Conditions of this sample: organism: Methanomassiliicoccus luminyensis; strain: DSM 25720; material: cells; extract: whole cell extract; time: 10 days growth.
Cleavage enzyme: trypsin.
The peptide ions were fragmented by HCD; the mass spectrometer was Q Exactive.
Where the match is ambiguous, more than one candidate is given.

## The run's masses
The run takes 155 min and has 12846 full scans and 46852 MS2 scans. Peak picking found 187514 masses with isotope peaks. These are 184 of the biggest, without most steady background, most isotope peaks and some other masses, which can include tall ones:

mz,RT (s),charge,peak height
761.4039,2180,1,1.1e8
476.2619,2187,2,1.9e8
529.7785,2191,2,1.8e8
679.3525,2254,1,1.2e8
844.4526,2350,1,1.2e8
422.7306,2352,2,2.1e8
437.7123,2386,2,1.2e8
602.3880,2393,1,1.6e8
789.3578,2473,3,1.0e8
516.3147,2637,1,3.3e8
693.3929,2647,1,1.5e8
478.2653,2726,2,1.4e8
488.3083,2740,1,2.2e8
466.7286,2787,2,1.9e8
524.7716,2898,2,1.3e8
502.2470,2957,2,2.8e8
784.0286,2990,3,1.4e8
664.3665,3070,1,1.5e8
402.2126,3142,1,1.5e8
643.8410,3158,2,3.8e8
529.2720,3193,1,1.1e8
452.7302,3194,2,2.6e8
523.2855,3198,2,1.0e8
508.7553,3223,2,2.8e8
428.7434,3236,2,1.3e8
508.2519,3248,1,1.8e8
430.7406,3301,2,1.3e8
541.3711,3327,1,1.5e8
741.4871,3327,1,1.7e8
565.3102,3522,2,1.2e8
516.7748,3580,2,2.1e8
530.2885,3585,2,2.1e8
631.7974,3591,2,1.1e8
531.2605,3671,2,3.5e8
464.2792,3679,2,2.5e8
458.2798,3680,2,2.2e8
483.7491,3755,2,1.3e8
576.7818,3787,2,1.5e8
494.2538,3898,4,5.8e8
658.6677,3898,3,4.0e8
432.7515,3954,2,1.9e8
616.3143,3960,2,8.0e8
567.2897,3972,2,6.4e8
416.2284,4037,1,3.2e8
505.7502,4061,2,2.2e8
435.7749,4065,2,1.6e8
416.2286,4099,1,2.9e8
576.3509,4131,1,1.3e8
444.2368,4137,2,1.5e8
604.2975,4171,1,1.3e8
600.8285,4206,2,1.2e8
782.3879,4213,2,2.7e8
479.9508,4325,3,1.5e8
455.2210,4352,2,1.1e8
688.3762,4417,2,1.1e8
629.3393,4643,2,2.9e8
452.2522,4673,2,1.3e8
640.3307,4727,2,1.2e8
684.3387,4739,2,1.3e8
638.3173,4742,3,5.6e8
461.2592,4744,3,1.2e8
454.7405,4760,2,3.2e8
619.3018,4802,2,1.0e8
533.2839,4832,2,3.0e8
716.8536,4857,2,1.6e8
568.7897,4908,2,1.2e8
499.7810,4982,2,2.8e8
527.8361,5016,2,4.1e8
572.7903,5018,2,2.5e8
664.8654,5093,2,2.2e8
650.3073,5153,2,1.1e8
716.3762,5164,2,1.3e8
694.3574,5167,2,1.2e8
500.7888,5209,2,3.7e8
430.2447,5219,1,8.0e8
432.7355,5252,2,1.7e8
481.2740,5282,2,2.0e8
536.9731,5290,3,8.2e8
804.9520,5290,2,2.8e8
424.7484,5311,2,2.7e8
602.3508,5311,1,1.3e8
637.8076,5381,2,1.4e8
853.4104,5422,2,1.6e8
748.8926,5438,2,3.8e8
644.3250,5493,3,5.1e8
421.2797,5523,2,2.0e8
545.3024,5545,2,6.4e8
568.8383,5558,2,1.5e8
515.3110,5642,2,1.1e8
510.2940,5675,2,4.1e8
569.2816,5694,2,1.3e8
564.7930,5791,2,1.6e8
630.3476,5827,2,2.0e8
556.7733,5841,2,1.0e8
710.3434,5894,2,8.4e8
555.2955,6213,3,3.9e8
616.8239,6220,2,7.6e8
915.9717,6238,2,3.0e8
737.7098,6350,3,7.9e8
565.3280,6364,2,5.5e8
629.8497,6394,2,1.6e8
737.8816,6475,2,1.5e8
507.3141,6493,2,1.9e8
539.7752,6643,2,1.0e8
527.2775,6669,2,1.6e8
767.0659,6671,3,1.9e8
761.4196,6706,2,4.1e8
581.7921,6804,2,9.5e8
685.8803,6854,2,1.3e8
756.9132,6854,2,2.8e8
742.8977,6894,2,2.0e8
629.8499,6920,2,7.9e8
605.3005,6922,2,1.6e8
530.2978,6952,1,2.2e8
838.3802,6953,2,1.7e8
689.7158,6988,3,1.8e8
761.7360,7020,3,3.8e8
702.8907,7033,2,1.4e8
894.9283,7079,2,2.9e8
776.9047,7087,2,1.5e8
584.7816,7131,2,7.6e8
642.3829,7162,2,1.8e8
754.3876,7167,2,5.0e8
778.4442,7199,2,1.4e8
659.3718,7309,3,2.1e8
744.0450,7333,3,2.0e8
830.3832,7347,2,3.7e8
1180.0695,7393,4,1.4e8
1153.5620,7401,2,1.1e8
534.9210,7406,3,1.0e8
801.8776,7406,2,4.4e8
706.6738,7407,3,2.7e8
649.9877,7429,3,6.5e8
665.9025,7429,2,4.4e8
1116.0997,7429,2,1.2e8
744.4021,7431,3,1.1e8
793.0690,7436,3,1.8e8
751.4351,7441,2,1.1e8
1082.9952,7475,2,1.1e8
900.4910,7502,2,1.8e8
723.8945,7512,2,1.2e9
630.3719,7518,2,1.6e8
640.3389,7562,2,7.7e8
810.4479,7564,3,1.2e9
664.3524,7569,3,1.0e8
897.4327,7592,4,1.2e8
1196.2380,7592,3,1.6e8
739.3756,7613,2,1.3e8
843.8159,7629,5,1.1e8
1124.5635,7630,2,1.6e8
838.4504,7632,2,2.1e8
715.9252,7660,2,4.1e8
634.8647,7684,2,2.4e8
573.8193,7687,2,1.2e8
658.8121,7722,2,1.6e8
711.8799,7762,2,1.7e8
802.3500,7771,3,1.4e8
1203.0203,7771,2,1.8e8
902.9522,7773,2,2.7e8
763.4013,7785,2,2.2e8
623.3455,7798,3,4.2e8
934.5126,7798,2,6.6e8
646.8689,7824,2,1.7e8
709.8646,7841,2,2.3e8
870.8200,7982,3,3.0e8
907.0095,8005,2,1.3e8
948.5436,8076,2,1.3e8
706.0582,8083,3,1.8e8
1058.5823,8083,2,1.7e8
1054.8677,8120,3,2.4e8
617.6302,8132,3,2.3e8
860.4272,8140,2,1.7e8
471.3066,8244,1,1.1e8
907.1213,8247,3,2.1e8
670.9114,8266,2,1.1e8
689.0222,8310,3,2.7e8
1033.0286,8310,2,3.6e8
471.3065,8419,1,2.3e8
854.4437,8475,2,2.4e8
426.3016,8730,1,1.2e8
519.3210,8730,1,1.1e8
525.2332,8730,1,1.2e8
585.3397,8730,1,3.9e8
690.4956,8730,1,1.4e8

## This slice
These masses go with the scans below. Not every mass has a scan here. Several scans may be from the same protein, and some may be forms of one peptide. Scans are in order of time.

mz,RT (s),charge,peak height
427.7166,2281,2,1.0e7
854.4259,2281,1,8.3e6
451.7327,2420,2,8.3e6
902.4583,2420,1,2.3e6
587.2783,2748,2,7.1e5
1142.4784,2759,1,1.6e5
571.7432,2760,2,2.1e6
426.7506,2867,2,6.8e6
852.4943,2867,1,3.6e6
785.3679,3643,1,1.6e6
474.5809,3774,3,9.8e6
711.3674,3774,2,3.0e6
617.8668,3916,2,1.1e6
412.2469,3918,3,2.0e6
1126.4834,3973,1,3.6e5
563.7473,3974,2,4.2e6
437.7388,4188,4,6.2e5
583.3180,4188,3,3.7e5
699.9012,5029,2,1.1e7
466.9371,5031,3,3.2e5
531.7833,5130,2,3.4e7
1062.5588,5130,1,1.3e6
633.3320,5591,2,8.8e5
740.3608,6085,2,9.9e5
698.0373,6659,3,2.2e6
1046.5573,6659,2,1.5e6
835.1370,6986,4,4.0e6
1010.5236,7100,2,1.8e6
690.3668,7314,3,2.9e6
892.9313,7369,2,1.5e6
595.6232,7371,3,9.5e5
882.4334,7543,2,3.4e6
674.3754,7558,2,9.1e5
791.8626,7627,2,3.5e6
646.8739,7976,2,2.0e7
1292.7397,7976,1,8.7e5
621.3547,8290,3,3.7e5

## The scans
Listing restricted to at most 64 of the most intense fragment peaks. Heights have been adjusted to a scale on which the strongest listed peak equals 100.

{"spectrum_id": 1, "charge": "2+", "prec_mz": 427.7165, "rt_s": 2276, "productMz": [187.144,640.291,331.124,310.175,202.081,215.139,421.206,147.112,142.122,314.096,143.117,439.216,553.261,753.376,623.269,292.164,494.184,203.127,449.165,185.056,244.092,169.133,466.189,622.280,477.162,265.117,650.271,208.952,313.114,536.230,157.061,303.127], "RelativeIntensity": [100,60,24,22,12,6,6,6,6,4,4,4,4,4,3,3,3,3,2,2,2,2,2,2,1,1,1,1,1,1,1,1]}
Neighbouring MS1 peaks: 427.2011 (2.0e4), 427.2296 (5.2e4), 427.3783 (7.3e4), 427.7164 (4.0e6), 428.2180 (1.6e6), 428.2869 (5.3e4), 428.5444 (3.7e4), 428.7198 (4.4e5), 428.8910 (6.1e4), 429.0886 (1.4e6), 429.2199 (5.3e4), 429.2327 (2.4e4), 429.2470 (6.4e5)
Fragment annotation: 147.112 y(1), 187.144 a(2), 202.081 internal-SN, 215.139 b(2), 244.092 internal-NE, 292.164 y(2)-H2O, 310.175 y(2), 313.114 internal-SNE-H2O, 331.124 internal-SNE, 421.206 y(3)-H2O, 439.216 y(3), 494.184 internal-SNEY, 536.230 y(4)-NH3, 553.261 y(4), 622.280 y(5)-H2O, 623.269 y(5)-NH3, 640.291 y(5), 753.376 y(6)
Interpretation: TLSNEYK [0.99]
Protein: DNA-directed RNA polymerase subunit Rpo11 (rpo11, R9T596, Methanomassiliicoccus intestinalis)

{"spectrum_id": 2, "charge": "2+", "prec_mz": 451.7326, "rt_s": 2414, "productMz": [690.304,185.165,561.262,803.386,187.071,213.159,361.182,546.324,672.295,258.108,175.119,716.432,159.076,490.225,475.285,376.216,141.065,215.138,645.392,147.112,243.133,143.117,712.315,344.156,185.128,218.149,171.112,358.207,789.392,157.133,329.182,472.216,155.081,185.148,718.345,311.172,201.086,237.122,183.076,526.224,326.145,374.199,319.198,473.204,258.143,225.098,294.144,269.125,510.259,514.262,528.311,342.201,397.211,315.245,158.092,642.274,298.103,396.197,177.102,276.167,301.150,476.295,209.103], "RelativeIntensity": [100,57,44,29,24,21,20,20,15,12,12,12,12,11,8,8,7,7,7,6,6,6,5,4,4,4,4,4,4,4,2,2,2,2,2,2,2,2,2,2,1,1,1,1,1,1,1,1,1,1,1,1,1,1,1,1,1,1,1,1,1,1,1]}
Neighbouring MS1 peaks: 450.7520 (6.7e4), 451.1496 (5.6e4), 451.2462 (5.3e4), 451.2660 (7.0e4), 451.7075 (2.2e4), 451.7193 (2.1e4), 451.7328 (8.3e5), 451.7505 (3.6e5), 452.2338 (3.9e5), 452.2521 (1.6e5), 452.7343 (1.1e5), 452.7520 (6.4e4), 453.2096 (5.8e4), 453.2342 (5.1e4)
Fragment annotation: 158.092 y(1)-NH3, 159.076 internal-EG-CO, 175.119 y(1), 183.076 internal-EA-H2O, 185.165 a(2), 187.071 internal-EG, 201.086 internal-EA, 213.159 b(2), 215.138 internal-LE-CO, 243.133 internal-LE, 258.108 internal-AEG, 342.201 b(3), 344.156 y(3)-NH3, 361.182 y(3), 472.216 y(4)-H2O, 490.225 y(4), 561.262 y(5), 672.295 y(6)-H2O, 690.304 y(6), 803.386 y(7)
Interpretation: VLEAEGER [0.99]
Protein: Putative stomatin/prohibitin-family membrane protease subunit YbbK (MMINT_07380, R9T685, Methanomassiliicoccus intestinalis)

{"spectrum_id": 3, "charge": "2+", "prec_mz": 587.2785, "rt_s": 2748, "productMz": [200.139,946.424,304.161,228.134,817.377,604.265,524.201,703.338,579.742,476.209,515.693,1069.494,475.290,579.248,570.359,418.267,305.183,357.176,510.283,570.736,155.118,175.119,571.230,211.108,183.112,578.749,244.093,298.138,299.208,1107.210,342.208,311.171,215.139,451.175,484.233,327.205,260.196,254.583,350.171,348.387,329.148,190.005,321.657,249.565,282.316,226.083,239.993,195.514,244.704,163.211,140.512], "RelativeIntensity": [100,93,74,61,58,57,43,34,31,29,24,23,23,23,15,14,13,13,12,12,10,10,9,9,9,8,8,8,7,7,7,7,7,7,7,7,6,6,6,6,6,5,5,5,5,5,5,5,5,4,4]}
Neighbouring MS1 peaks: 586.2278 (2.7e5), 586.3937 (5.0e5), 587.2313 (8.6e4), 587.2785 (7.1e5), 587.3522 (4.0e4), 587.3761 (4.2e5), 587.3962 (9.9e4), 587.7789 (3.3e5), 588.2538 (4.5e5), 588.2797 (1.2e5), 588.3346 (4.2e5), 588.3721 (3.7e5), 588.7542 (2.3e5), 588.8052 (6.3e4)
Fragment annotation: 175.119 y(1), 200.139 a(2), 211.108 b(2)-NH3, 226.083 internal-EN-H2O, 228.134 b(2), 244.093 internal-EN, 304.161 y(2), 357.176 b(3), 476.209 y(4), 604.265 y(5), 703.338 y(6), 817.377 y(7), 946.424 y(8)
Interpretation: NIENVQGDER [0.50] / NLENVQGDER [0.50]
Protein: DNA helicase (MMINT_08790, R9T6N3, Methanomassiliicoccus intestinalis)

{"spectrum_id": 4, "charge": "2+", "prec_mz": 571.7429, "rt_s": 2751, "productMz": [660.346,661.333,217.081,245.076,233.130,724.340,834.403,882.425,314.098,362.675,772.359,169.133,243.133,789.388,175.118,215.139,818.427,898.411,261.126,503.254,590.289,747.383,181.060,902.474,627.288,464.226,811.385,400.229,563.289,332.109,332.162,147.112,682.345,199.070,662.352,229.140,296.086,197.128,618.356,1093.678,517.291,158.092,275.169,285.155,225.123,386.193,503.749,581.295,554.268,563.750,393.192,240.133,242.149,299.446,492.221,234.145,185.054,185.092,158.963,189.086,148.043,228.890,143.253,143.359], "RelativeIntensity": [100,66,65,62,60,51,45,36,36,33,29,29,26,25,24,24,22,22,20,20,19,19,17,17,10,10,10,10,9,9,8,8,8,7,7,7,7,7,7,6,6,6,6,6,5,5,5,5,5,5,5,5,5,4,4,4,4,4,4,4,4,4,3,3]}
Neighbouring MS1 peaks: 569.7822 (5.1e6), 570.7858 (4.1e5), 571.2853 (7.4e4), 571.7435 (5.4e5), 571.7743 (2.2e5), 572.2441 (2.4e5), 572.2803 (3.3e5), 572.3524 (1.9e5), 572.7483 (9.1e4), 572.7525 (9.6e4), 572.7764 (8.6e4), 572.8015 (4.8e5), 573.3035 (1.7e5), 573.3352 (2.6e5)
Fragment annotation: 158.092 y(1)-NH3, 175.118 y(1), 217.081 a(2), 245.076 b(2), 314.098 b(3)-H2O, 332.109 b(3), 332.162 internal-PYA, 362.675 y(6)^2, 393.192 y(3), 400.229 y(4)-CH4SO, 464.226 y(4), 563.289 y(5)-CH4SO, 627.288 y(5), 660.346 y(6)-CH4SO, 724.340 y(6), 811.385 y(7), 834.403 y(8)-CH4SO, 898.411 y(8)
Interpretation: DESSPYAAM[+15.9949]R [0.99]
Protein: Small ribosomal subunit protein uS11 (rps11p, R9T6A1, Methanomassiliicoccus intestinalis)

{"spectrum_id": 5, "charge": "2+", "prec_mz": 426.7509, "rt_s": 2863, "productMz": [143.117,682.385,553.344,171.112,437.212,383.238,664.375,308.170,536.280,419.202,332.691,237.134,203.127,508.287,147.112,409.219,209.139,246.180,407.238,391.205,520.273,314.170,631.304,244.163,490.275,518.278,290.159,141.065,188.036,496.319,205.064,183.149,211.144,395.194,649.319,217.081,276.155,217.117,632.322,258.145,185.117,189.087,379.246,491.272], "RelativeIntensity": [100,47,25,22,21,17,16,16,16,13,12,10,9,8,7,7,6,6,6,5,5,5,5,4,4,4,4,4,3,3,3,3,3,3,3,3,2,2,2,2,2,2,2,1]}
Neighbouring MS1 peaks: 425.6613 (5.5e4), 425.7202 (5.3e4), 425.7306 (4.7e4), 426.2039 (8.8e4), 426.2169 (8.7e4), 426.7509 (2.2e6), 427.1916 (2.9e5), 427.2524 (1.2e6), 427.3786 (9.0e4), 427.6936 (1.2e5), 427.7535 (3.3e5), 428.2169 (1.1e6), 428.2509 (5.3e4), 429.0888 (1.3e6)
Fragment annotation: 143.117 a(2), 147.112 y(1), 171.112 b(2), 209.139 internal-HV-CO, 237.134 internal-HV, 246.180 y(2), 308.170 internal-GIH, 332.691 y(6)-H2O^2, 383.238 y(3), 407.238 internal-GIHV, 437.212 internal-EGIH, 496.319 y(4), 553.344 y(5), 664.375 y(6)-H2O, 682.385 y(6)
Interpretation: GIEGIHVK [0.99]
Protein: Small ribosomal subunit protein uS11 (rps11p, R9T6A1, Methanomassiliicoccus intestinalis)

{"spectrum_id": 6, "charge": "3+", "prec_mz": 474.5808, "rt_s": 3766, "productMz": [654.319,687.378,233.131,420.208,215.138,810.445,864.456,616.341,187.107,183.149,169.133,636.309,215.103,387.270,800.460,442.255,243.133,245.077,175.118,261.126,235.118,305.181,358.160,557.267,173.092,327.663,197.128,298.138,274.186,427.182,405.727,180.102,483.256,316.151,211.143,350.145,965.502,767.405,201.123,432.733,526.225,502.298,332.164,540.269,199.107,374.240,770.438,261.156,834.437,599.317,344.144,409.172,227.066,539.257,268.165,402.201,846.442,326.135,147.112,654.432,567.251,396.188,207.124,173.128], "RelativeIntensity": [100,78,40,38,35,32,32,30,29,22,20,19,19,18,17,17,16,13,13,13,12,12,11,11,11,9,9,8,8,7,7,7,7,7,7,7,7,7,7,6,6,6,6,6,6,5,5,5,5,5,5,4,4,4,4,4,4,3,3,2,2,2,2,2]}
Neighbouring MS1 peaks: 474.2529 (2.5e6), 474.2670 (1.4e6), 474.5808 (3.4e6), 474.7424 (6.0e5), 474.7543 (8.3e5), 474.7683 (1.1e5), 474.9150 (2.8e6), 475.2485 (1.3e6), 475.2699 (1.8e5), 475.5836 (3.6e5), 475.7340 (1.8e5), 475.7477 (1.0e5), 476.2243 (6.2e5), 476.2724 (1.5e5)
Fragment annotation: 147.112 y(1), 215.138 a(2), 243.133 b(2), 298.138 internal-DVT-H2O, 305.181 y(3), 316.151 internal-DVT, 326.135 internal-EDV-H2O, 327.663 y(6)^2, 344.144 internal-EDV, 350.145 internal-PHD, 358.160 b(3), 402.201 y(4)-H2O, 420.208 y(4), 432.733 y(8)^2, 483.256 y(9)^2, 539.257 y(5)-H2O, 540.269 b(5)-H2O, 557.267 y(5), 636.309 y(6)-H2O, 654.319 y(6), 767.405 y(7), 846.442 y(8)-H2O, 864.456 y(8), 965.502 y(9)
Interpretation: IEDVTPIPHDGTK [0.99]
Protein: Small ribosomal subunit protein uS11 (rps11p, R9T6A1, Methanomassiliicoccus intestinalis)

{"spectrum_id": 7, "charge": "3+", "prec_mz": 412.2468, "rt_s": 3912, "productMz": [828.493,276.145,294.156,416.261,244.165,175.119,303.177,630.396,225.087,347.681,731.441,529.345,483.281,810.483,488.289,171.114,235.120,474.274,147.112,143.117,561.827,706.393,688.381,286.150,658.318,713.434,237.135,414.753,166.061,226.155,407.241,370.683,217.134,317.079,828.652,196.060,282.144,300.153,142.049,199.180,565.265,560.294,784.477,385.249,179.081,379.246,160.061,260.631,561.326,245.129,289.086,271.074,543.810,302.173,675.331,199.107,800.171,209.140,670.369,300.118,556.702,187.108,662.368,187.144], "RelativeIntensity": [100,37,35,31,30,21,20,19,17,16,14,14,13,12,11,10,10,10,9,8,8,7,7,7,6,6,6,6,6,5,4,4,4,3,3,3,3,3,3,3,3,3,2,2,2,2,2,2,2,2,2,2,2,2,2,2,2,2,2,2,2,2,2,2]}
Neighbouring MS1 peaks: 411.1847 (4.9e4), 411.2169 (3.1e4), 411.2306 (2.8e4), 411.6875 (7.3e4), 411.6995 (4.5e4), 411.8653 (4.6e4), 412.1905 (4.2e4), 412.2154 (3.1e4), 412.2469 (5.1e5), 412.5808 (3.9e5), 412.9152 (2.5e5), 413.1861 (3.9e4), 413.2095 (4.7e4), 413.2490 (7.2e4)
Fragment annotation: 143.117 a(2), 171.114 b(2), 175.119 y(1), 199.107 internal-PT, 209.140 internal-VH-CO, 235.120 internal-HP, 237.135 internal-VH, 282.144 internal-PTT-H2O, 286.150 y(2)-NH3, 294.156 internal-GVH, 300.153 internal-PTT, 303.177 y(2), 379.246 a(4), 407.241 b(4), 414.753 y(7)^2, 416.261 y(3), 474.274 y(8)-H2O^2, 483.281 y(8)^2, 529.345 y(4), 561.326 y(10)^2, 630.396 y(5), 688.381 b(7)-H2O, 706.393 b(7), 713.434 y(6)-H2O, 731.441 y(6), 810.483 y(7)-H2O, 828.493 y(7)
Interpretation: LGVHPTTLIQR [0.99]
Protein: Transcriptional regulator (MMINT_03870, R9T8T3, Methanomassiliicoccus intestinalis)

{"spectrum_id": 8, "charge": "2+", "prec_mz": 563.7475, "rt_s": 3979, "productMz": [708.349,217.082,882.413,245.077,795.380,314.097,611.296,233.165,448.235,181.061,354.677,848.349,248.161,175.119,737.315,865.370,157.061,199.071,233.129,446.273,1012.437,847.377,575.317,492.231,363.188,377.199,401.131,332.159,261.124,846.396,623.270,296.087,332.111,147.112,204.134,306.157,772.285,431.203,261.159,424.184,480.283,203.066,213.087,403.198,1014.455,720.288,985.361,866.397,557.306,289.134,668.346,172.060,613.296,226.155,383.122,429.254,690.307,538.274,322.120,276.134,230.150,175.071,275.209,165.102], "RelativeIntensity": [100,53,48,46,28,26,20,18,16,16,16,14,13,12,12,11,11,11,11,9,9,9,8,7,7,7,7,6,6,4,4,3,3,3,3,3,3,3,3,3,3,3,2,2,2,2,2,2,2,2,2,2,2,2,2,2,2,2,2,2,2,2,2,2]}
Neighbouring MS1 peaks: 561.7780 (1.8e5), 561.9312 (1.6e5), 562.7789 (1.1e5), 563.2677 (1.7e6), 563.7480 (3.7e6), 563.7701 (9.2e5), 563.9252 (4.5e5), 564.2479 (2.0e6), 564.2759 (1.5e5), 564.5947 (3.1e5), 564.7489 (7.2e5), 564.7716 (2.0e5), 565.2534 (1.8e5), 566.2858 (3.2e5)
Relative to scan 4, this peptide measures about 15.99 Da lighter. Recurring here: scan 4's b(2), b(3) and y(1). Shifted by that mass, divided by the ion's charge: that scan's y(3) to 377.199, y(4) to 448.235, y(5) to 611.296, y(6) to 708.349, y(6)^2 to 354.677.
Fragment annotation: 157.061 internal-SS-H2O, 175.071 internal-SS, 175.119 y(1), 217.082 a(2), 233.129 internal-PY-CO, 245.077 b(2), 261.124 internal-PY, 289.134 y(2)-NH3, 306.157 y(2), 314.097 b(3)-H2O, 332.111 b(3), 332.159 internal-PYA, 354.677 y(6)^2, 377.199 y(3), 401.131 b(4)-H2O, 403.198 internal-PYAA, 431.203 y(4)-NH3, 448.235 y(4), 611.296 y(5), 708.349 y(6), 795.380 y(7), 882.413 y(8)
Interpretation: DESSPYAAMR [0.99]
Protein: Small ribosomal subunit protein uS11 (rps11p, R9T6A1, Methanomassiliicoccus intestinalis)

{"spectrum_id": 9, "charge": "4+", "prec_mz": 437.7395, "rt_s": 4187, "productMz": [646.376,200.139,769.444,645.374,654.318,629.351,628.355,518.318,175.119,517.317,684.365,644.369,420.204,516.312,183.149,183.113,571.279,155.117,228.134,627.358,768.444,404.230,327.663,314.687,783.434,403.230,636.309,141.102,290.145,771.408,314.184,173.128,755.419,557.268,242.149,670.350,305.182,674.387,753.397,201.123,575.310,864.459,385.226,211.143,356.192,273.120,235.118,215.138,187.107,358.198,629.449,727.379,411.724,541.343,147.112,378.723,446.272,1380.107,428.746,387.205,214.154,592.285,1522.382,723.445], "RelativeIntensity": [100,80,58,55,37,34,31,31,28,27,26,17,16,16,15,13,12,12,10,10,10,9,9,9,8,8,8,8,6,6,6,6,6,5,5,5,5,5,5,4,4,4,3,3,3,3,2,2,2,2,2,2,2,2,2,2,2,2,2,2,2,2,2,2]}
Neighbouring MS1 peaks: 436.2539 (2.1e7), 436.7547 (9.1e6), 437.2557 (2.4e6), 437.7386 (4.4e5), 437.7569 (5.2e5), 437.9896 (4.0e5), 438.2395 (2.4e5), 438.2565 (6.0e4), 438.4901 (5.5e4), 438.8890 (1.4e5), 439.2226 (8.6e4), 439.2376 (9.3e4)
Against scan 6, this peptide measures about 326.21 Da heavier. The peaks in common include scan 6's y(1), y(3), y(4), y(5), y(6), y(6)^2 and y(8). Shifted by that mass: that scan's b(3) to 684.365 (b(6) here).
Fragment annotation: 147.112 y(1), 305.182 y(3), 327.663 y(6)^2, 420.204 y(4), 557.268 y(5), 636.309 y(6)-H2O, 654.318 y(6), 684.365 b(6), 783.434 b(7), 864.459 y(8)
Interpretation: IGRIEDVTPIPHDGTK [0.90]
Protein: Small ribosomal subunit protein uS11 (rps11p, R9T6A1, Methanomassiliicoccus intestinalis)

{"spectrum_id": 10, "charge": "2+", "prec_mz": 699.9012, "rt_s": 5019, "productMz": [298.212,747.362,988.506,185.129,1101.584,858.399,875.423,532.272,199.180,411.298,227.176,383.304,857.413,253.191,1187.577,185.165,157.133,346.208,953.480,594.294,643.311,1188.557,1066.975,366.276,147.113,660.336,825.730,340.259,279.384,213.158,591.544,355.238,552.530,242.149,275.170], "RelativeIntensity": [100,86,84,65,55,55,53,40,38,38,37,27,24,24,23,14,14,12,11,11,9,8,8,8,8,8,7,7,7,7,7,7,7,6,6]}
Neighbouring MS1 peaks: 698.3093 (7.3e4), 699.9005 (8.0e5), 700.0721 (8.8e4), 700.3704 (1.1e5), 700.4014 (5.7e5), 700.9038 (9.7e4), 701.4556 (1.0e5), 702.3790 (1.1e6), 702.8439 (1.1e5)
Fragment annotation: 147.113 y(1), 157.133 a(2), 185.129 b(2), 199.180 internal-II-CO, 227.176 internal-II, 242.149 internal-LQ, 275.170 y(2), 298.212 b(3), 340.259 internal-IIL, 346.208 y(3), 383.304 a(4), 411.298 b(4), 532.272 y(5), 643.311 y(6)-NH3, 660.336 y(6), 747.362 y(7), 857.413 y(8)-H2O, 858.399 y(8)-NH3, 875.423 y(8), 988.506 y(9), 1101.584 y(10)
Interpretation: LAIILQSQGEAQK [0.99]
Protein: Putative stomatin/prohibitin-family membrane protease subunit YbbK (MMINT_07380, R9T685, Methanomassiliicoccus intestinalis)

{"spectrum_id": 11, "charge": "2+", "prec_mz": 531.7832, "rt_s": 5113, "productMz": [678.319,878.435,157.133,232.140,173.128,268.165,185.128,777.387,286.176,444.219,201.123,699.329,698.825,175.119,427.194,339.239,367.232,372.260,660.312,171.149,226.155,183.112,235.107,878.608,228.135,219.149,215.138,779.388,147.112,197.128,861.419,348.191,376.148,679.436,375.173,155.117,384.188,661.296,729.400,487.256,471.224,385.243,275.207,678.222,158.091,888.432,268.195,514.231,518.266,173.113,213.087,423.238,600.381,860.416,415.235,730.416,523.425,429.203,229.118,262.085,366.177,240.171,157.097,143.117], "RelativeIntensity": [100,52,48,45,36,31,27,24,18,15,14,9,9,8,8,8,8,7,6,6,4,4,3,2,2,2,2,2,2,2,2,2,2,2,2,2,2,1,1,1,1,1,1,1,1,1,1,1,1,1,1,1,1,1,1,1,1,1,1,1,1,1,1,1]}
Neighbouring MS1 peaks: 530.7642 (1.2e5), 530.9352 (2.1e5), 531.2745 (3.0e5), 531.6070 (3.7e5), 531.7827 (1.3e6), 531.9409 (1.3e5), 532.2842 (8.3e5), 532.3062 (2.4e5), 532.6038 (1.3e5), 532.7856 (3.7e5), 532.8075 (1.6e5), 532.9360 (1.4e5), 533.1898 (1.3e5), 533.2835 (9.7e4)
Fragment annotation: 157.133 a(2), 158.091 y(1)-NH3, 173.128 internal-TV-CO, 175.119 y(1), 183.112 internal-TV-H2O, 185.128 b(2), 197.128 internal-IT-H2O, 201.123 internal-TV, 213.087 internal-PD, 215.138 internal-IT, 232.140 y(2), 235.107 internal-FS, 268.165 b(3)-H2O, 286.176 b(3), 348.191 internal-TVF, 367.232 b(4)-H2O, 385.243 b(4), 427.194 y(4)-NH3, 444.219 y(4), 487.256 y(9)-H2O^2, 660.312 y(6)-H2O, 661.296 y(6)-NH3, 678.319 y(6), 777.387 y(7), 860.416 y(8)-H2O, 878.435 y(8)
Interpretation: AITVFSPDGR [0.99]
Protein: Proteasome subunit alpha (psmA, Q97BZ8, Thermoplasma volcanium)

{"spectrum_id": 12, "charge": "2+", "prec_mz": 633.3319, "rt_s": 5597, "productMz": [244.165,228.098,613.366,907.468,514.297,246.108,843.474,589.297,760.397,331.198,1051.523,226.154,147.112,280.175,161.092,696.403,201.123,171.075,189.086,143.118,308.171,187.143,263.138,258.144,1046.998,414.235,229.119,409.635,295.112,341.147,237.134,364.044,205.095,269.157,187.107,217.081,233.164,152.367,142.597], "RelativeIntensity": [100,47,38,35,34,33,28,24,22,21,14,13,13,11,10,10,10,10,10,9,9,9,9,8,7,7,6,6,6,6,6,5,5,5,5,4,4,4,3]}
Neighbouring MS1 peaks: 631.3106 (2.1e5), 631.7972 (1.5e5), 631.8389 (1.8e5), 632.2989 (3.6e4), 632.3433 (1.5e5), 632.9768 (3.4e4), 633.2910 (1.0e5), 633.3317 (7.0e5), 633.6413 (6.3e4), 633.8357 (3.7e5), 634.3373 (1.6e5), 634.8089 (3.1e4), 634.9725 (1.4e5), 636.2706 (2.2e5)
Fragment annotation: 147.112 y(1), 161.092 a(2), 171.075 b(2)-H2O, 189.086 b(2), 226.154 y(2)-H2O, 228.098 b(3)-H2O, 244.165 y(2), 246.108 b(3), 258.144 internal-SGL, 295.112 internal-FM[+15.9949], 514.297 y(6), 589.297 b(6)-CH4SO, 613.366 y(7), 696.403 y(8)-CH4SO, 760.397 y(8), 843.474 y(9)-CH4SO, 907.468 y(9)
Interpretation: TSGLFM[+15.9949]VGGGVPK [0.99]
Protein: Deoxyhypusine synthase-like protein (MMINT_06040, R9T9B6, Methanomassiliicoccus intestinalis)

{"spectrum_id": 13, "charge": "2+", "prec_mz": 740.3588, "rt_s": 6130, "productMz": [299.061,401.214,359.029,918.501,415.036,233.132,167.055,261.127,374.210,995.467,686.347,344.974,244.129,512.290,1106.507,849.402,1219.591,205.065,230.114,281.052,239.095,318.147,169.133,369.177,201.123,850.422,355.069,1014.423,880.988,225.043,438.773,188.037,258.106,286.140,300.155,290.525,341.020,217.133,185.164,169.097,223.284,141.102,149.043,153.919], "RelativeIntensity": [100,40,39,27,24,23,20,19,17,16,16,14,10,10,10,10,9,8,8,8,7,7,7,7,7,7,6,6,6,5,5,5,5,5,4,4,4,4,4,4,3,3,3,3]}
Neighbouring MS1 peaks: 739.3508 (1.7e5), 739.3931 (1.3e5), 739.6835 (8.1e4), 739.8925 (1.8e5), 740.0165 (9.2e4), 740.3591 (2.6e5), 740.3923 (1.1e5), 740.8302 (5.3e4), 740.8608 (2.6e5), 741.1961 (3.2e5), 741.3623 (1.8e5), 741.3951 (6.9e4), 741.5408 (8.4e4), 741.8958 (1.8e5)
Fragment annotation: 233.132 a(2), 261.127 b(2), 286.140 internal-GLD, 374.210 b(3), 401.214 y(3), 686.347 y(6), 849.402 y(7), 1106.507 y(9), 1219.591 y(10)
Interpretation: M[+15.9949]LLEQYGLDPER [0.90]
Protein: Methyl-viologen-reducing hydrogenase delta subunit (MMINT_04820, U5Q570, Methanomassiliicoccus intestinalis)

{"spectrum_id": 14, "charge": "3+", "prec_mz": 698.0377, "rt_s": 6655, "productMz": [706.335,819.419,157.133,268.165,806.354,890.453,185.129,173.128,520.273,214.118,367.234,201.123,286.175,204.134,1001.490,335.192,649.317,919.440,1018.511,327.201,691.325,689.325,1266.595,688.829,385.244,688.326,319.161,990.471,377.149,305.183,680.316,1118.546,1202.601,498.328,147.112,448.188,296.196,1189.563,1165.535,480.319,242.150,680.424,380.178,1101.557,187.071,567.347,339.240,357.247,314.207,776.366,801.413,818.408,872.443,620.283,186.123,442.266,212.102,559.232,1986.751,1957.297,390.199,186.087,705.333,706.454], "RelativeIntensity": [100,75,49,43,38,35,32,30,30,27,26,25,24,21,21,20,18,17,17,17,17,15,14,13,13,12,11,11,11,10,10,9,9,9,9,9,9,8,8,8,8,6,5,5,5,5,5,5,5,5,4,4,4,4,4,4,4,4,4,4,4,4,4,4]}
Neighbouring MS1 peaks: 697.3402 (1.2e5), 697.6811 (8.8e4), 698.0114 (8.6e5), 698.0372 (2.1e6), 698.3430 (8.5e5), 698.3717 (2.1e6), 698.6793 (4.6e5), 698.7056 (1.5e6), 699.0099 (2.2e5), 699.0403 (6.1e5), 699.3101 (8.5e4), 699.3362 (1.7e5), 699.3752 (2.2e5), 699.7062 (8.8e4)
Fragment annotation: 147.112 y(1), 157.133 a(2), 185.129 b(2), 268.165 b(3)-H2O, 286.175 b(3), 296.196 internal-LTV-H2O, 314.207 internal-LTV, 335.192 y(3), 357.247 a(4), 367.234 b(4)-H2O, 385.244 b(4), 448.188 internal-TMQS, 480.319 b(5)-H2O, 498.328 b(5), 520.273 y(5), 567.347 b(6)-H2O, 688.326 y(7)-NH3, 688.829 y(13)-H2O^2, 689.325 y(13)-NH3^2, 801.413 y(8)-NH3
Interpretation: ALTVLSLETMQSLGQGQSTK [0.90]
Protein: Putative stomatin/prohibitin-family membrane protease subunit YbbK (MMINT_07380, R9T685, Methanomassiliicoccus intestinalis)

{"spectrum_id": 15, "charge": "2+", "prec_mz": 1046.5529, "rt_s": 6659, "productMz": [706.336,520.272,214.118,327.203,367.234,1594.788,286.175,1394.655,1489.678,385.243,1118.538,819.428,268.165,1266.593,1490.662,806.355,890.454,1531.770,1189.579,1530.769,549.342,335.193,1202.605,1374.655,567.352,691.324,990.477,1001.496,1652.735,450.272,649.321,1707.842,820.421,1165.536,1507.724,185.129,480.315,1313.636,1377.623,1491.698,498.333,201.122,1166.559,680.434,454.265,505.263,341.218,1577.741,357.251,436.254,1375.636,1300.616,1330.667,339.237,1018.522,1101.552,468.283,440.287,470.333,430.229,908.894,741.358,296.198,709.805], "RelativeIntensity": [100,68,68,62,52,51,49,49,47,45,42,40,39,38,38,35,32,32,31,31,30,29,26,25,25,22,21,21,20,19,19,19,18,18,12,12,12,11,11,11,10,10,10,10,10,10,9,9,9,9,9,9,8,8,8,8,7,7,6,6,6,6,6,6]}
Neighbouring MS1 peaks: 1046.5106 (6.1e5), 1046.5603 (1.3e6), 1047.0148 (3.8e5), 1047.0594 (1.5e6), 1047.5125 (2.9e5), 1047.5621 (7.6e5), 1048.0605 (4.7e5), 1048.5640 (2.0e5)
Same neutral mass as scan 14, in a different charge state and at about the same time. Recurring here: scan 14's b(2), b(3), b(4), b(5), y(3) and y(5).
Fragment annotation: 185.129 b(2), 268.165 b(3)-H2O, 286.175 b(3), 335.193 y(3), 357.251 a(4), 367.234 b(4)-H2O, 385.243 b(4), 470.333 a(5), 480.315 b(5)-H2O, 498.333 b(5), 520.272 y(5), 567.352 b(6)-H2O, 680.434 b(7)-H2O, 1377.623 y(13)-NH3, 1394.655 y(13), 1507.724 y(14), 1577.741 y(15)-NH3, 1594.788 y(15), 1707.842 y(16)
Interpretation: ALTVLSLETMQSLGQGQSTK [0.90]
Protein: Putative stomatin/prohibitin-family membrane protease subunit YbbK (MMINT_07380, R9T685, Methanomassiliicoccus intestinalis)

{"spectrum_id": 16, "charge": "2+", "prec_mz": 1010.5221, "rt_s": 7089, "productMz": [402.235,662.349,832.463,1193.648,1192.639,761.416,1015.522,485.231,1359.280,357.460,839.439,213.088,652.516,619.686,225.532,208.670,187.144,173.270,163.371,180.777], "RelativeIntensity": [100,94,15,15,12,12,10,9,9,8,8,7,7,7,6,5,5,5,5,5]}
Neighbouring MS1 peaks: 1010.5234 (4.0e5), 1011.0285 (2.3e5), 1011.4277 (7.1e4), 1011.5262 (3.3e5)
Fragment annotation: 213.088 b(2)-H2O, 402.235 y(4), 662.349 y(6), 761.416 y(7), 832.463 y(8), 1192.639 y(11), 1193.648 y(11) iso1
Interpretation: ETLPTSAQFNVAVPYPGTK [0.90]
Protein: Fe-S oxidoreductase (MMINT_15210, R9T855, Methanomassiliicoccus intestinalis)

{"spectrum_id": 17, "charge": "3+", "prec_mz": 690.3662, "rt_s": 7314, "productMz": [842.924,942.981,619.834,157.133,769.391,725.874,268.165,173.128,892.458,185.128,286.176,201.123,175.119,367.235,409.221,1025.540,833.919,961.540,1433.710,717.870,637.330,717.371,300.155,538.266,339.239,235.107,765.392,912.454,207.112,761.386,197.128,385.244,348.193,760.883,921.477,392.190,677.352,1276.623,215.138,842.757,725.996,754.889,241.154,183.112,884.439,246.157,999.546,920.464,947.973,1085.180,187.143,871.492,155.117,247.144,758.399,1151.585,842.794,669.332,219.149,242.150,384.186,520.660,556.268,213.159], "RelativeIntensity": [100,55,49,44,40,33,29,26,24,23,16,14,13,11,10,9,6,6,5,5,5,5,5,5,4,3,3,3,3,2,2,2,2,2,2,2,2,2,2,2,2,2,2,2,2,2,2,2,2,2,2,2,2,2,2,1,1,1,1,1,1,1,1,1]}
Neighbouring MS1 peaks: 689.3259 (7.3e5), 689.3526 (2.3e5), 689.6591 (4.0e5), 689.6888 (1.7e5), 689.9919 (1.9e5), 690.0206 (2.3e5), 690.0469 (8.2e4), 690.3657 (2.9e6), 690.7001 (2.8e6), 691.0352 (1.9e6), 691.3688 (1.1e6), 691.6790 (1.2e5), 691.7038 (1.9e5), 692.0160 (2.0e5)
Relative to scan 11, this peptide measures about 1006.52 Da heavier. The peaks in common include that scan's b(2), b(3), b(4) and y(1).
Fragment annotation: 157.133 a(2), 173.128 internal-TV-CO, 175.119 y(1), 183.112 internal-TV-H2O, 185.128 b(2), 187.143 internal-IT-CO, 197.128 internal-IT-H2O, 201.123 internal-TV, 207.112 internal-FS-CO, 215.138 internal-IT, 219.149 internal-VF-CO, 235.107 internal-FS, 246.157 y(2), 247.144 internal-VF, 268.165 b(3)-H2O, 286.176 b(3), 348.193 internal-TVF, 367.235 b(4)-H2O, 385.244 b(4), 392.190 y(3)-NH3, 409.221 y(3), 538.266 y(4), 619.834 y(10)^2, 637.330 y(5), 677.352 y(11)^2, 725.874 y(12)^2, 760.883 y(13)-NH3^2, 761.386 y(13)-NH3^2 iso1, 765.392 y(6), 769.391 y(13)^2, 833.919 y(14)-H2O^2, 842.924 y(14)^2, 892.458 y(15)^2, 912.454 y(7), 942.981 y(16)^2, 1025.540 y(8), 1433.710 y(12)-NH3
Interpretation: AITVFSPDGRLFQVEYAR [0.99]
Protein: Proteasome subunit alpha (psmA, Q97BZ8, Thermoplasma volcanium)

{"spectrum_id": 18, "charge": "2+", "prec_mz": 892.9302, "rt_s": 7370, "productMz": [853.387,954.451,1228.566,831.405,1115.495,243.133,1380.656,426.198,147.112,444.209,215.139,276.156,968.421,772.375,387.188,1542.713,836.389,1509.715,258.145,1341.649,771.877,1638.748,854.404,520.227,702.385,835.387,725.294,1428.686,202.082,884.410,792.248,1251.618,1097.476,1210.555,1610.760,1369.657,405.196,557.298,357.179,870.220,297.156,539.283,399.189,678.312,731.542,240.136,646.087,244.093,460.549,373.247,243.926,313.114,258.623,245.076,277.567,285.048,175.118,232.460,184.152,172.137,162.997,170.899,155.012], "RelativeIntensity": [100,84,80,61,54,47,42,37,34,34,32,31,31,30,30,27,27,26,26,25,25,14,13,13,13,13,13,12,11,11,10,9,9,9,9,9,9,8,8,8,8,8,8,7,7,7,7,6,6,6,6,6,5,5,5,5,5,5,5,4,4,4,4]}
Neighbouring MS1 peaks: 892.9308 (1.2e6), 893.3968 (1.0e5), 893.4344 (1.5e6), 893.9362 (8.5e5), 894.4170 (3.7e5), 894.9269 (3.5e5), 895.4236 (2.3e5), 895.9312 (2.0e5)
Fragment annotation: 147.112 y(1), 202.082 internal-NS, 215.139 a(2), 243.133 b(2), 244.093 internal-EN, 245.076 internal-DE, 258.145 y(2)-H2O, 276.156 y(2), 357.179 b(3), 387.188 y(3)-H2O, 405.196 y(3), 426.198 b(4)-H2O, 444.209 b(4), 520.227 y(4), 539.283 b(5)-H2O, 557.298 b(5), 771.877 y(13)^2, 772.375 y(13)^2 iso1, 831.405 y(7), 836.389 y(14)^2, 884.410 p-NH3^2, 954.451 b(8), 968.421 y(8), 1097.476 y(9)-H2O, 1115.495 y(9), 1210.555 y(10)-H2O, 1228.566 y(10), 1341.649 y(11), 1380.656 b(12), 1428.686 y(12), 1509.715 b(13), 1542.713 y(13), 1610.760 a(14), 1638.748 b(14)
Interpretation: IENSILFDPTLDEEK and a sodium ion in place of a proton (+21.982 Da), position not fixed by the fragments [0.90]
Protein: Exosome complex component Rrp42 (rrp42, R9T4J8, Methanomassiliicoccus intestinalis)

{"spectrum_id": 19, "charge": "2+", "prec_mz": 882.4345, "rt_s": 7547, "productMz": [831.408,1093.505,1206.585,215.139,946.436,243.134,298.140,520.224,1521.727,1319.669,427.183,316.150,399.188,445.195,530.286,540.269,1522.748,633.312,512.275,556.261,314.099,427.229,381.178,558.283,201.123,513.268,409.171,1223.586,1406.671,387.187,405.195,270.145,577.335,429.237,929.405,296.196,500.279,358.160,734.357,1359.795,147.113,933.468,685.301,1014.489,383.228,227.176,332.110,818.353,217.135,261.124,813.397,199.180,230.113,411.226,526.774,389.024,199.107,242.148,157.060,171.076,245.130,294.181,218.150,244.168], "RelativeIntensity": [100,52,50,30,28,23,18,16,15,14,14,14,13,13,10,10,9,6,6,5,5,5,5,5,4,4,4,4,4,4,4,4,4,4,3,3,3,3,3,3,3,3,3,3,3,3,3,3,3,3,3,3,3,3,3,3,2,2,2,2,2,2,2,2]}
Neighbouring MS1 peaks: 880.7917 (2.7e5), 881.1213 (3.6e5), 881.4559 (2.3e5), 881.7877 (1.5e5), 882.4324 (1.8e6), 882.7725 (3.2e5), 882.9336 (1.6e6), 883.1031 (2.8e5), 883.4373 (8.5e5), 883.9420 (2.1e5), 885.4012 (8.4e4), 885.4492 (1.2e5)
Against scan 18, the neutral mass is about 20.99 Da lighter. Recurring here: that scan's b(2), y(1), y(3), y(4) and y(7). Shifted by that mass: scan 18's y(13) to 1521.727.
Fragment annotation: 147.113 y(1), 199.107 internal-PT, 199.180 internal-IL-CO, 201.123 internal-SI, 215.139 a(2), 227.176 internal-IL, 243.134 b(2), 298.140 internal-N[+0.9840]SI-H2O, 314.099 internal-EN[+0.9840]S-H2O, 316.150 internal-N[+0.9840]SI, 332.110 internal-EN[+0.9840]S, 358.160 b(3), 387.187 y(3)-H2O, 405.195 y(3), 427.183 b(4)-H2O, 429.237 internal-N[+0.9840]SIL, 445.195 b(4), 520.224 y(4), 540.269 b(5)-H2O, 556.261 internal-PTLDE, 558.283 b(5), 633.312 y(5), 685.301 internal-PTLDEE, 734.357 y(6), 813.397 y(7)-H2O, 831.408 y(7), 929.405 y(8)-NH3, 946.436 y(8), 1093.505 y(9), 1206.585 y(10), 1319.669 y(11), 1521.727 y(13)
Interpretation: IEN[+0.9840]SILFDPTLDEEK [0.99]
Protein: Exosome complex component Rrp42 (rrp42, R9T4J8, Methanomassiliicoccus intestinalis)

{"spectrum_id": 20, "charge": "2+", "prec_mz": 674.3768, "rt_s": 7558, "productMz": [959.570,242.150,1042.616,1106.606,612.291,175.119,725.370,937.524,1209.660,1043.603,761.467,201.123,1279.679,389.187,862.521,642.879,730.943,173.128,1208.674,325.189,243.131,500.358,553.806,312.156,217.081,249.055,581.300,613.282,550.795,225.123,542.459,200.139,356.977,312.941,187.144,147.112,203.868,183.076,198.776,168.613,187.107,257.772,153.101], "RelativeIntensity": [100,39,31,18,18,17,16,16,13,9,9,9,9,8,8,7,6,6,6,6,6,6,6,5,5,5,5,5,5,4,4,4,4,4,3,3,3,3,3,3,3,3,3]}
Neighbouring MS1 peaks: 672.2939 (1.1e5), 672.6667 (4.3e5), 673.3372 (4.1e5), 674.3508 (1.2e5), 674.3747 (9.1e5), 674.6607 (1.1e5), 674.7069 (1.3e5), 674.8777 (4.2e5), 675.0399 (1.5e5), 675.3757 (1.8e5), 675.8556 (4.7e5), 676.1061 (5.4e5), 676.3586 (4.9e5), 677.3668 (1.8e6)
Fragment annotation: 175.119 y(1), 225.123 b(2)-NH3, 242.150 b(2), 325.189 b(3)-CH4SO, 389.187 b(3), 500.358 y(4), 553.806 y(9)^2, 761.467 y(6), 862.521 y(7), 959.570 y(8), 1106.606 y(9)
Interpretation: LQM[+15.9949]PTNFLVIR [0.99]
Protein: Methyl-viologen-reducing hydrogenase delta subunit (MMINT_04820, U5Q570, Methanomassiliicoccus intestinalis)

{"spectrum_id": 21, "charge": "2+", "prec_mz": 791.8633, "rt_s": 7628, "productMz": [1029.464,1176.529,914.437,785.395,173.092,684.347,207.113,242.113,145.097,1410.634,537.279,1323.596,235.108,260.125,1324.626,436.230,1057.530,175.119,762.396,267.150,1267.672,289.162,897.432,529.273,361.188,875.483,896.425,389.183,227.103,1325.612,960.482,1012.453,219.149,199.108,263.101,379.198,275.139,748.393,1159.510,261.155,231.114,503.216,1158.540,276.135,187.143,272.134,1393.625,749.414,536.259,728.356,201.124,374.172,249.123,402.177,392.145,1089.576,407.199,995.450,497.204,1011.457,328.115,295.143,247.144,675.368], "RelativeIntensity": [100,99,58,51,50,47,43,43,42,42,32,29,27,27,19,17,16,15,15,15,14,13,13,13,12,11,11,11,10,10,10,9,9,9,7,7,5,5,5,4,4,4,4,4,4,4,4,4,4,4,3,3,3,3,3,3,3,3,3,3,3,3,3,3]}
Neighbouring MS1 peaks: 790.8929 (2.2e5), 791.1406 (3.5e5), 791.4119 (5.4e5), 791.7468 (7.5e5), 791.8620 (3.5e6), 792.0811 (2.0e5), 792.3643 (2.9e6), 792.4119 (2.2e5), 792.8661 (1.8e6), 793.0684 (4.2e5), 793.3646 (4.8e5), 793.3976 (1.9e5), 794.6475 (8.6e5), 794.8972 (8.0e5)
Fragment annotation: 145.097 a(2), 173.092 b(2), 175.119 y(1), 207.113 internal-SF-CO, 231.114 internal-TF-H2O, 235.108 internal-SF, 242.113 b(3)-H2O, 249.123 internal-TF, 260.125 b(3), 263.101 internal-FD, 267.150 internal-FF-CO, 272.134 y(2)-NH3, 289.162 y(2), 295.143 internal-FF, 389.183 b(4)-H2O, 392.145 internal-FDE, 436.230 y(3), 497.204 internal-SFFD, 537.279 y(4), 684.347 y(5), 785.395 y(6), 896.425 y(7)-H2O, 914.437 y(7), 1011.457 y(8)-H2O, 1029.464 y(8), 1159.510 y(9)-NH3, 1176.529 y(9), 1323.596 y(10), 1410.634 y(11)
Interpretation: TASFFDETFTFNR [0.99]
Protein: Fe-S oxidoreductase (MMINT_15210, R9T855, Methanomassiliicoccus intestinalis)

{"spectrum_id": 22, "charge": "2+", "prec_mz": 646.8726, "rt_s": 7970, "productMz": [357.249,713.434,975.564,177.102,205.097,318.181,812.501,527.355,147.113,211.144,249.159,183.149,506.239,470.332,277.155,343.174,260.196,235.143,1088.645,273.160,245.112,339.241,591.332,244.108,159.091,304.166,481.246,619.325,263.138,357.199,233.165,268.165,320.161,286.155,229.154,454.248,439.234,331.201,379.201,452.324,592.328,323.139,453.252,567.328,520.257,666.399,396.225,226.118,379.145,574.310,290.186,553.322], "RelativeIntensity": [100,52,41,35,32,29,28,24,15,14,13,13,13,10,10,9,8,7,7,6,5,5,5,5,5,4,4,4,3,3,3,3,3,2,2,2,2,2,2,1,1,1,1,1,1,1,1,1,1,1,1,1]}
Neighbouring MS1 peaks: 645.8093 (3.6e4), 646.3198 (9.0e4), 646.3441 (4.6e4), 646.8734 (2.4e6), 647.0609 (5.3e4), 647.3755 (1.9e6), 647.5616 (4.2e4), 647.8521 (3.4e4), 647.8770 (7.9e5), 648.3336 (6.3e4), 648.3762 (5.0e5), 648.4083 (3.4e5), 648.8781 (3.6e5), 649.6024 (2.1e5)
Fragment annotation: 147.113 y(1), 159.091 Imm-W, 177.102 a(2), 183.149 internal-LP-CO, 205.097 b(2), 211.144 internal-LP, 235.143 internal-YV-CO, 244.108 internal-WG, 249.159 internal-IY-CO, 260.196 y(2), 263.138 internal-YV, 268.165 internal-GLP, 277.155 internal-IY, 286.155 internal-VW, 290.186 a(3), 318.181 b(3), 339.241 y(3)-H2O, 343.174 internal-VWG, 357.249 y(3), 452.324 y(4)-H2O, 453.252 a(4), 454.248 internal-WGLP, 470.332 y(4), 481.246 b(4), 506.239 internal-YVWG, 527.355 y(5), 713.434 y(6), 812.501 y(7), 975.564 y(8), 1088.645 y(9)
Interpretation: GFIYVWGLPLK [0.99]
Protein: Argininosuccinate synthase (argG, R9T6B4, Methanomassiliicoccus intestinalis)

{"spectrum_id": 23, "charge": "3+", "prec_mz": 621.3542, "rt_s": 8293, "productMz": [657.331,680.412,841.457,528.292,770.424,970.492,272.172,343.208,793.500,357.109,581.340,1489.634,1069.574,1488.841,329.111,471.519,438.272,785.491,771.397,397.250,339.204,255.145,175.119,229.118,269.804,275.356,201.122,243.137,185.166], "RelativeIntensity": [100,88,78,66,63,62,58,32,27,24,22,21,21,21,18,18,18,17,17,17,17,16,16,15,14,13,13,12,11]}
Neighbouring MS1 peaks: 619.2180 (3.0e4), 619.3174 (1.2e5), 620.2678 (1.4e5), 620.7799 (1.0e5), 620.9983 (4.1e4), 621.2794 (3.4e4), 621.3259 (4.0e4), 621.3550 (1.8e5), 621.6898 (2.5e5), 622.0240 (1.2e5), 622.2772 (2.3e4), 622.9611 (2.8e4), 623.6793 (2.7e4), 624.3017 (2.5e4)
Fragment annotation: 175.119 y(1), 201.122 internal-VE-CO, 229.118 internal-VE, 243.137 internal-LE, 255.145 y(2)-NH3, 272.172 y(2), 343.208 y(3), 397.250 b(7)^2, 438.272 b(8)-NH3^2, 528.292 y(5), 581.340 b(5), 657.331 y(6), 680.412 b(6), 770.424 y(7), 793.500 b(7), 841.457 y(8), 970.492 y(9), 1069.574 y(10)
Interpretation: K[+14.0157]NPVQVLVEALENAAPR [0.85] / other [0.15]
Protein: Small ribosomal subunit protein uS7 (rps7, M9SFR7, Methanomethylophilus alvi)

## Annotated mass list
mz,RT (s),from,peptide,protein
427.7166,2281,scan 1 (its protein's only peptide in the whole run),TLSNEYK,rpo11 (rests on one peptide)
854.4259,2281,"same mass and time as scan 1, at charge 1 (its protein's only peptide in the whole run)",TLSNEYK,rpo11 (rests on one peptide)
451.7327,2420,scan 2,VLEAEGER,Putative stomatin/prohibitin-family membrane protease subunit YbbK (R9T685)
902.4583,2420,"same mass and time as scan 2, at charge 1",VLEAEGER,Putative stomatin/prohibitin-family membrane protease subunit YbbK (R9T685)
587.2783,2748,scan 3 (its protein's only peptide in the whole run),NIENVQGDER (I or L uncertain),DNA helicase (R9T6N3) (rests on one peptide)
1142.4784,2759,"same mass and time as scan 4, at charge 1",DESSPYAAM[+15.9949]R,rps11p
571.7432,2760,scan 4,DESSPYAAM[+15.9949]R,rps11p
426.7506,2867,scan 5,GIEGIHVK,rps11p
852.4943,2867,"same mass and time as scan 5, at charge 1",GIEGIHVK,rps11p
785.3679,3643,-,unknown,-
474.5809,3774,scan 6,IEDVTPIPHDGTK,rps11p
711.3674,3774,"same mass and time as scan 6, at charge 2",IEDVTPIPHDGTK,rps11p
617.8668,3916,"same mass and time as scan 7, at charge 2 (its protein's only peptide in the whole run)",LGVHPTTLIQR,Transcriptional regulator (R9T8T3) (rests on one peptide)
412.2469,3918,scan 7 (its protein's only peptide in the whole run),LGVHPTTLIQR,Transcriptional regulator (R9T8T3) (rests on one peptide)
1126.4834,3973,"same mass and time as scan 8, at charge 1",DESSPYAAMR,rps11p
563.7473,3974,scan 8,DESSPYAAMR,rps11p
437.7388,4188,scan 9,IGRIEDVTPIPHDGTK,rps11p
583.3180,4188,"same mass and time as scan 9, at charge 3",IGRIEDVTPIPHDGTK,rps11p
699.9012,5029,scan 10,LAIILQSQGEAQK,Putative stomatin/prohibitin-family membrane protease subunit YbbK (R9T685)
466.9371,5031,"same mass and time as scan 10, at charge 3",LAIILQSQGEAQK,Putative stomatin/prohibitin-family membrane protease subunit YbbK (R9T685)
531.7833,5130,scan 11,AITVFSPDGR,psmA
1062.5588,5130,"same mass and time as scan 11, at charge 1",AITVFSPDGR,psmA
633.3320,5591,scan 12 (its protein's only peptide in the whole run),TSGLFM[+15.9949]VGGGVPK,Deoxyhypusine synthase-like protein (R9T9B6) (rests on one peptide)
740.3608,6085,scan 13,M[+15.9949]LLEQYGLDPER,Methyl-viologen-reducing hydrogenase delta subunit (U5Q570)
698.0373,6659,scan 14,ALTVLSLETMQSLGQGQSTK,Putative stomatin/prohibitin-family membrane protease subunit YbbK (R9T685)
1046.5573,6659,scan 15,ALTVLSLETMQSLGQGQSTK,Putative stomatin/prohibitin-family membrane protease subunit YbbK (R9T685)
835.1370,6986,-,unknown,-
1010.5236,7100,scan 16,ETLPTSAQFNVAVPYPGTK,Fe-S oxidoreductase (R9T855)
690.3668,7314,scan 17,AITVFSPDGRLFQVEYAR,psmA
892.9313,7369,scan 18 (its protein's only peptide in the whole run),"IENSILFDPTLDEEK, carrying a sodium ion in place of a proton (+21.982 Da) at an undetermined site",rrp42 (rests on one peptide)
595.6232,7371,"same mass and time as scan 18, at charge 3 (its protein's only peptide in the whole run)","IENSILFDPTLDEEK and a sodium ion in place of a proton (+21.982 Da), position not fixed by the fragments",rrp42 (rests on one peptide)
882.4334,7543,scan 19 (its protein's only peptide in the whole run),IEN[+0.9840]SILFDPTLDEEK,rrp42 (rests on one peptide)
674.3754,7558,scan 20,LQM[+15.9949]PTNFLVIR,Methyl-viologen-reducing hydrogenase delta subunit (U5Q570)
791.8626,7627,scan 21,TASFFDETFTFNR,Fe-S oxidoreductase (R9T855)
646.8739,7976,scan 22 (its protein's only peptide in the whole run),GFIYVWGLPLK,argG (rests on one peptide)
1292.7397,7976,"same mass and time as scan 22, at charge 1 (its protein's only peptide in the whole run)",GFIYVWGLPLK,argG (rests on one peptide)
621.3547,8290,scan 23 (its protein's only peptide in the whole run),K[+14.0157]NPVQVLVEALENAAPR,rps7 (rests on one peptide)

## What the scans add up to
- Scans 2, 10, 14 and 15: 3 peptides of Putative stomatin/prohibitin-family membrane protease subunit YbbK (MMINT_07380, R9T685, Methanomassiliicoccus intestinalis). These scans cover residues 181-201 and 216-235 of its 317 residues.
- Scans 4, 5, 6, 8 and 9: 4 peptides of Small ribosomal subunit protein uS11 (rps11p, R9T6A1, Methanomassiliicoccus intestinalis). These scans cover residues 43-52, 65-72 and 102-117 of its 127 residues.
- Scans 11 and 17: 2 peptides of Proteasome subunit alpha (psmA, Q97BZ8, Thermoplasma volcanium). These scans cover residues 11-28 of its 233 residues.
- Scans 13 and 20: 2 peptides of Methyl-viologen-reducing hydrogenase delta subunit (MMINT_04820, U5Q570, Methanomassiliicoccus intestinalis). These scans cover residues 34-44 and 95-106 of its 153 residues.
- Scans 16 and 21: 2 peptides of Fe-S oxidoreductase (MMINT_15210, R9T855, Methanomassiliicoccus intestinalis). These scans cover residues 244-256 and 363-381 of its 471 residues.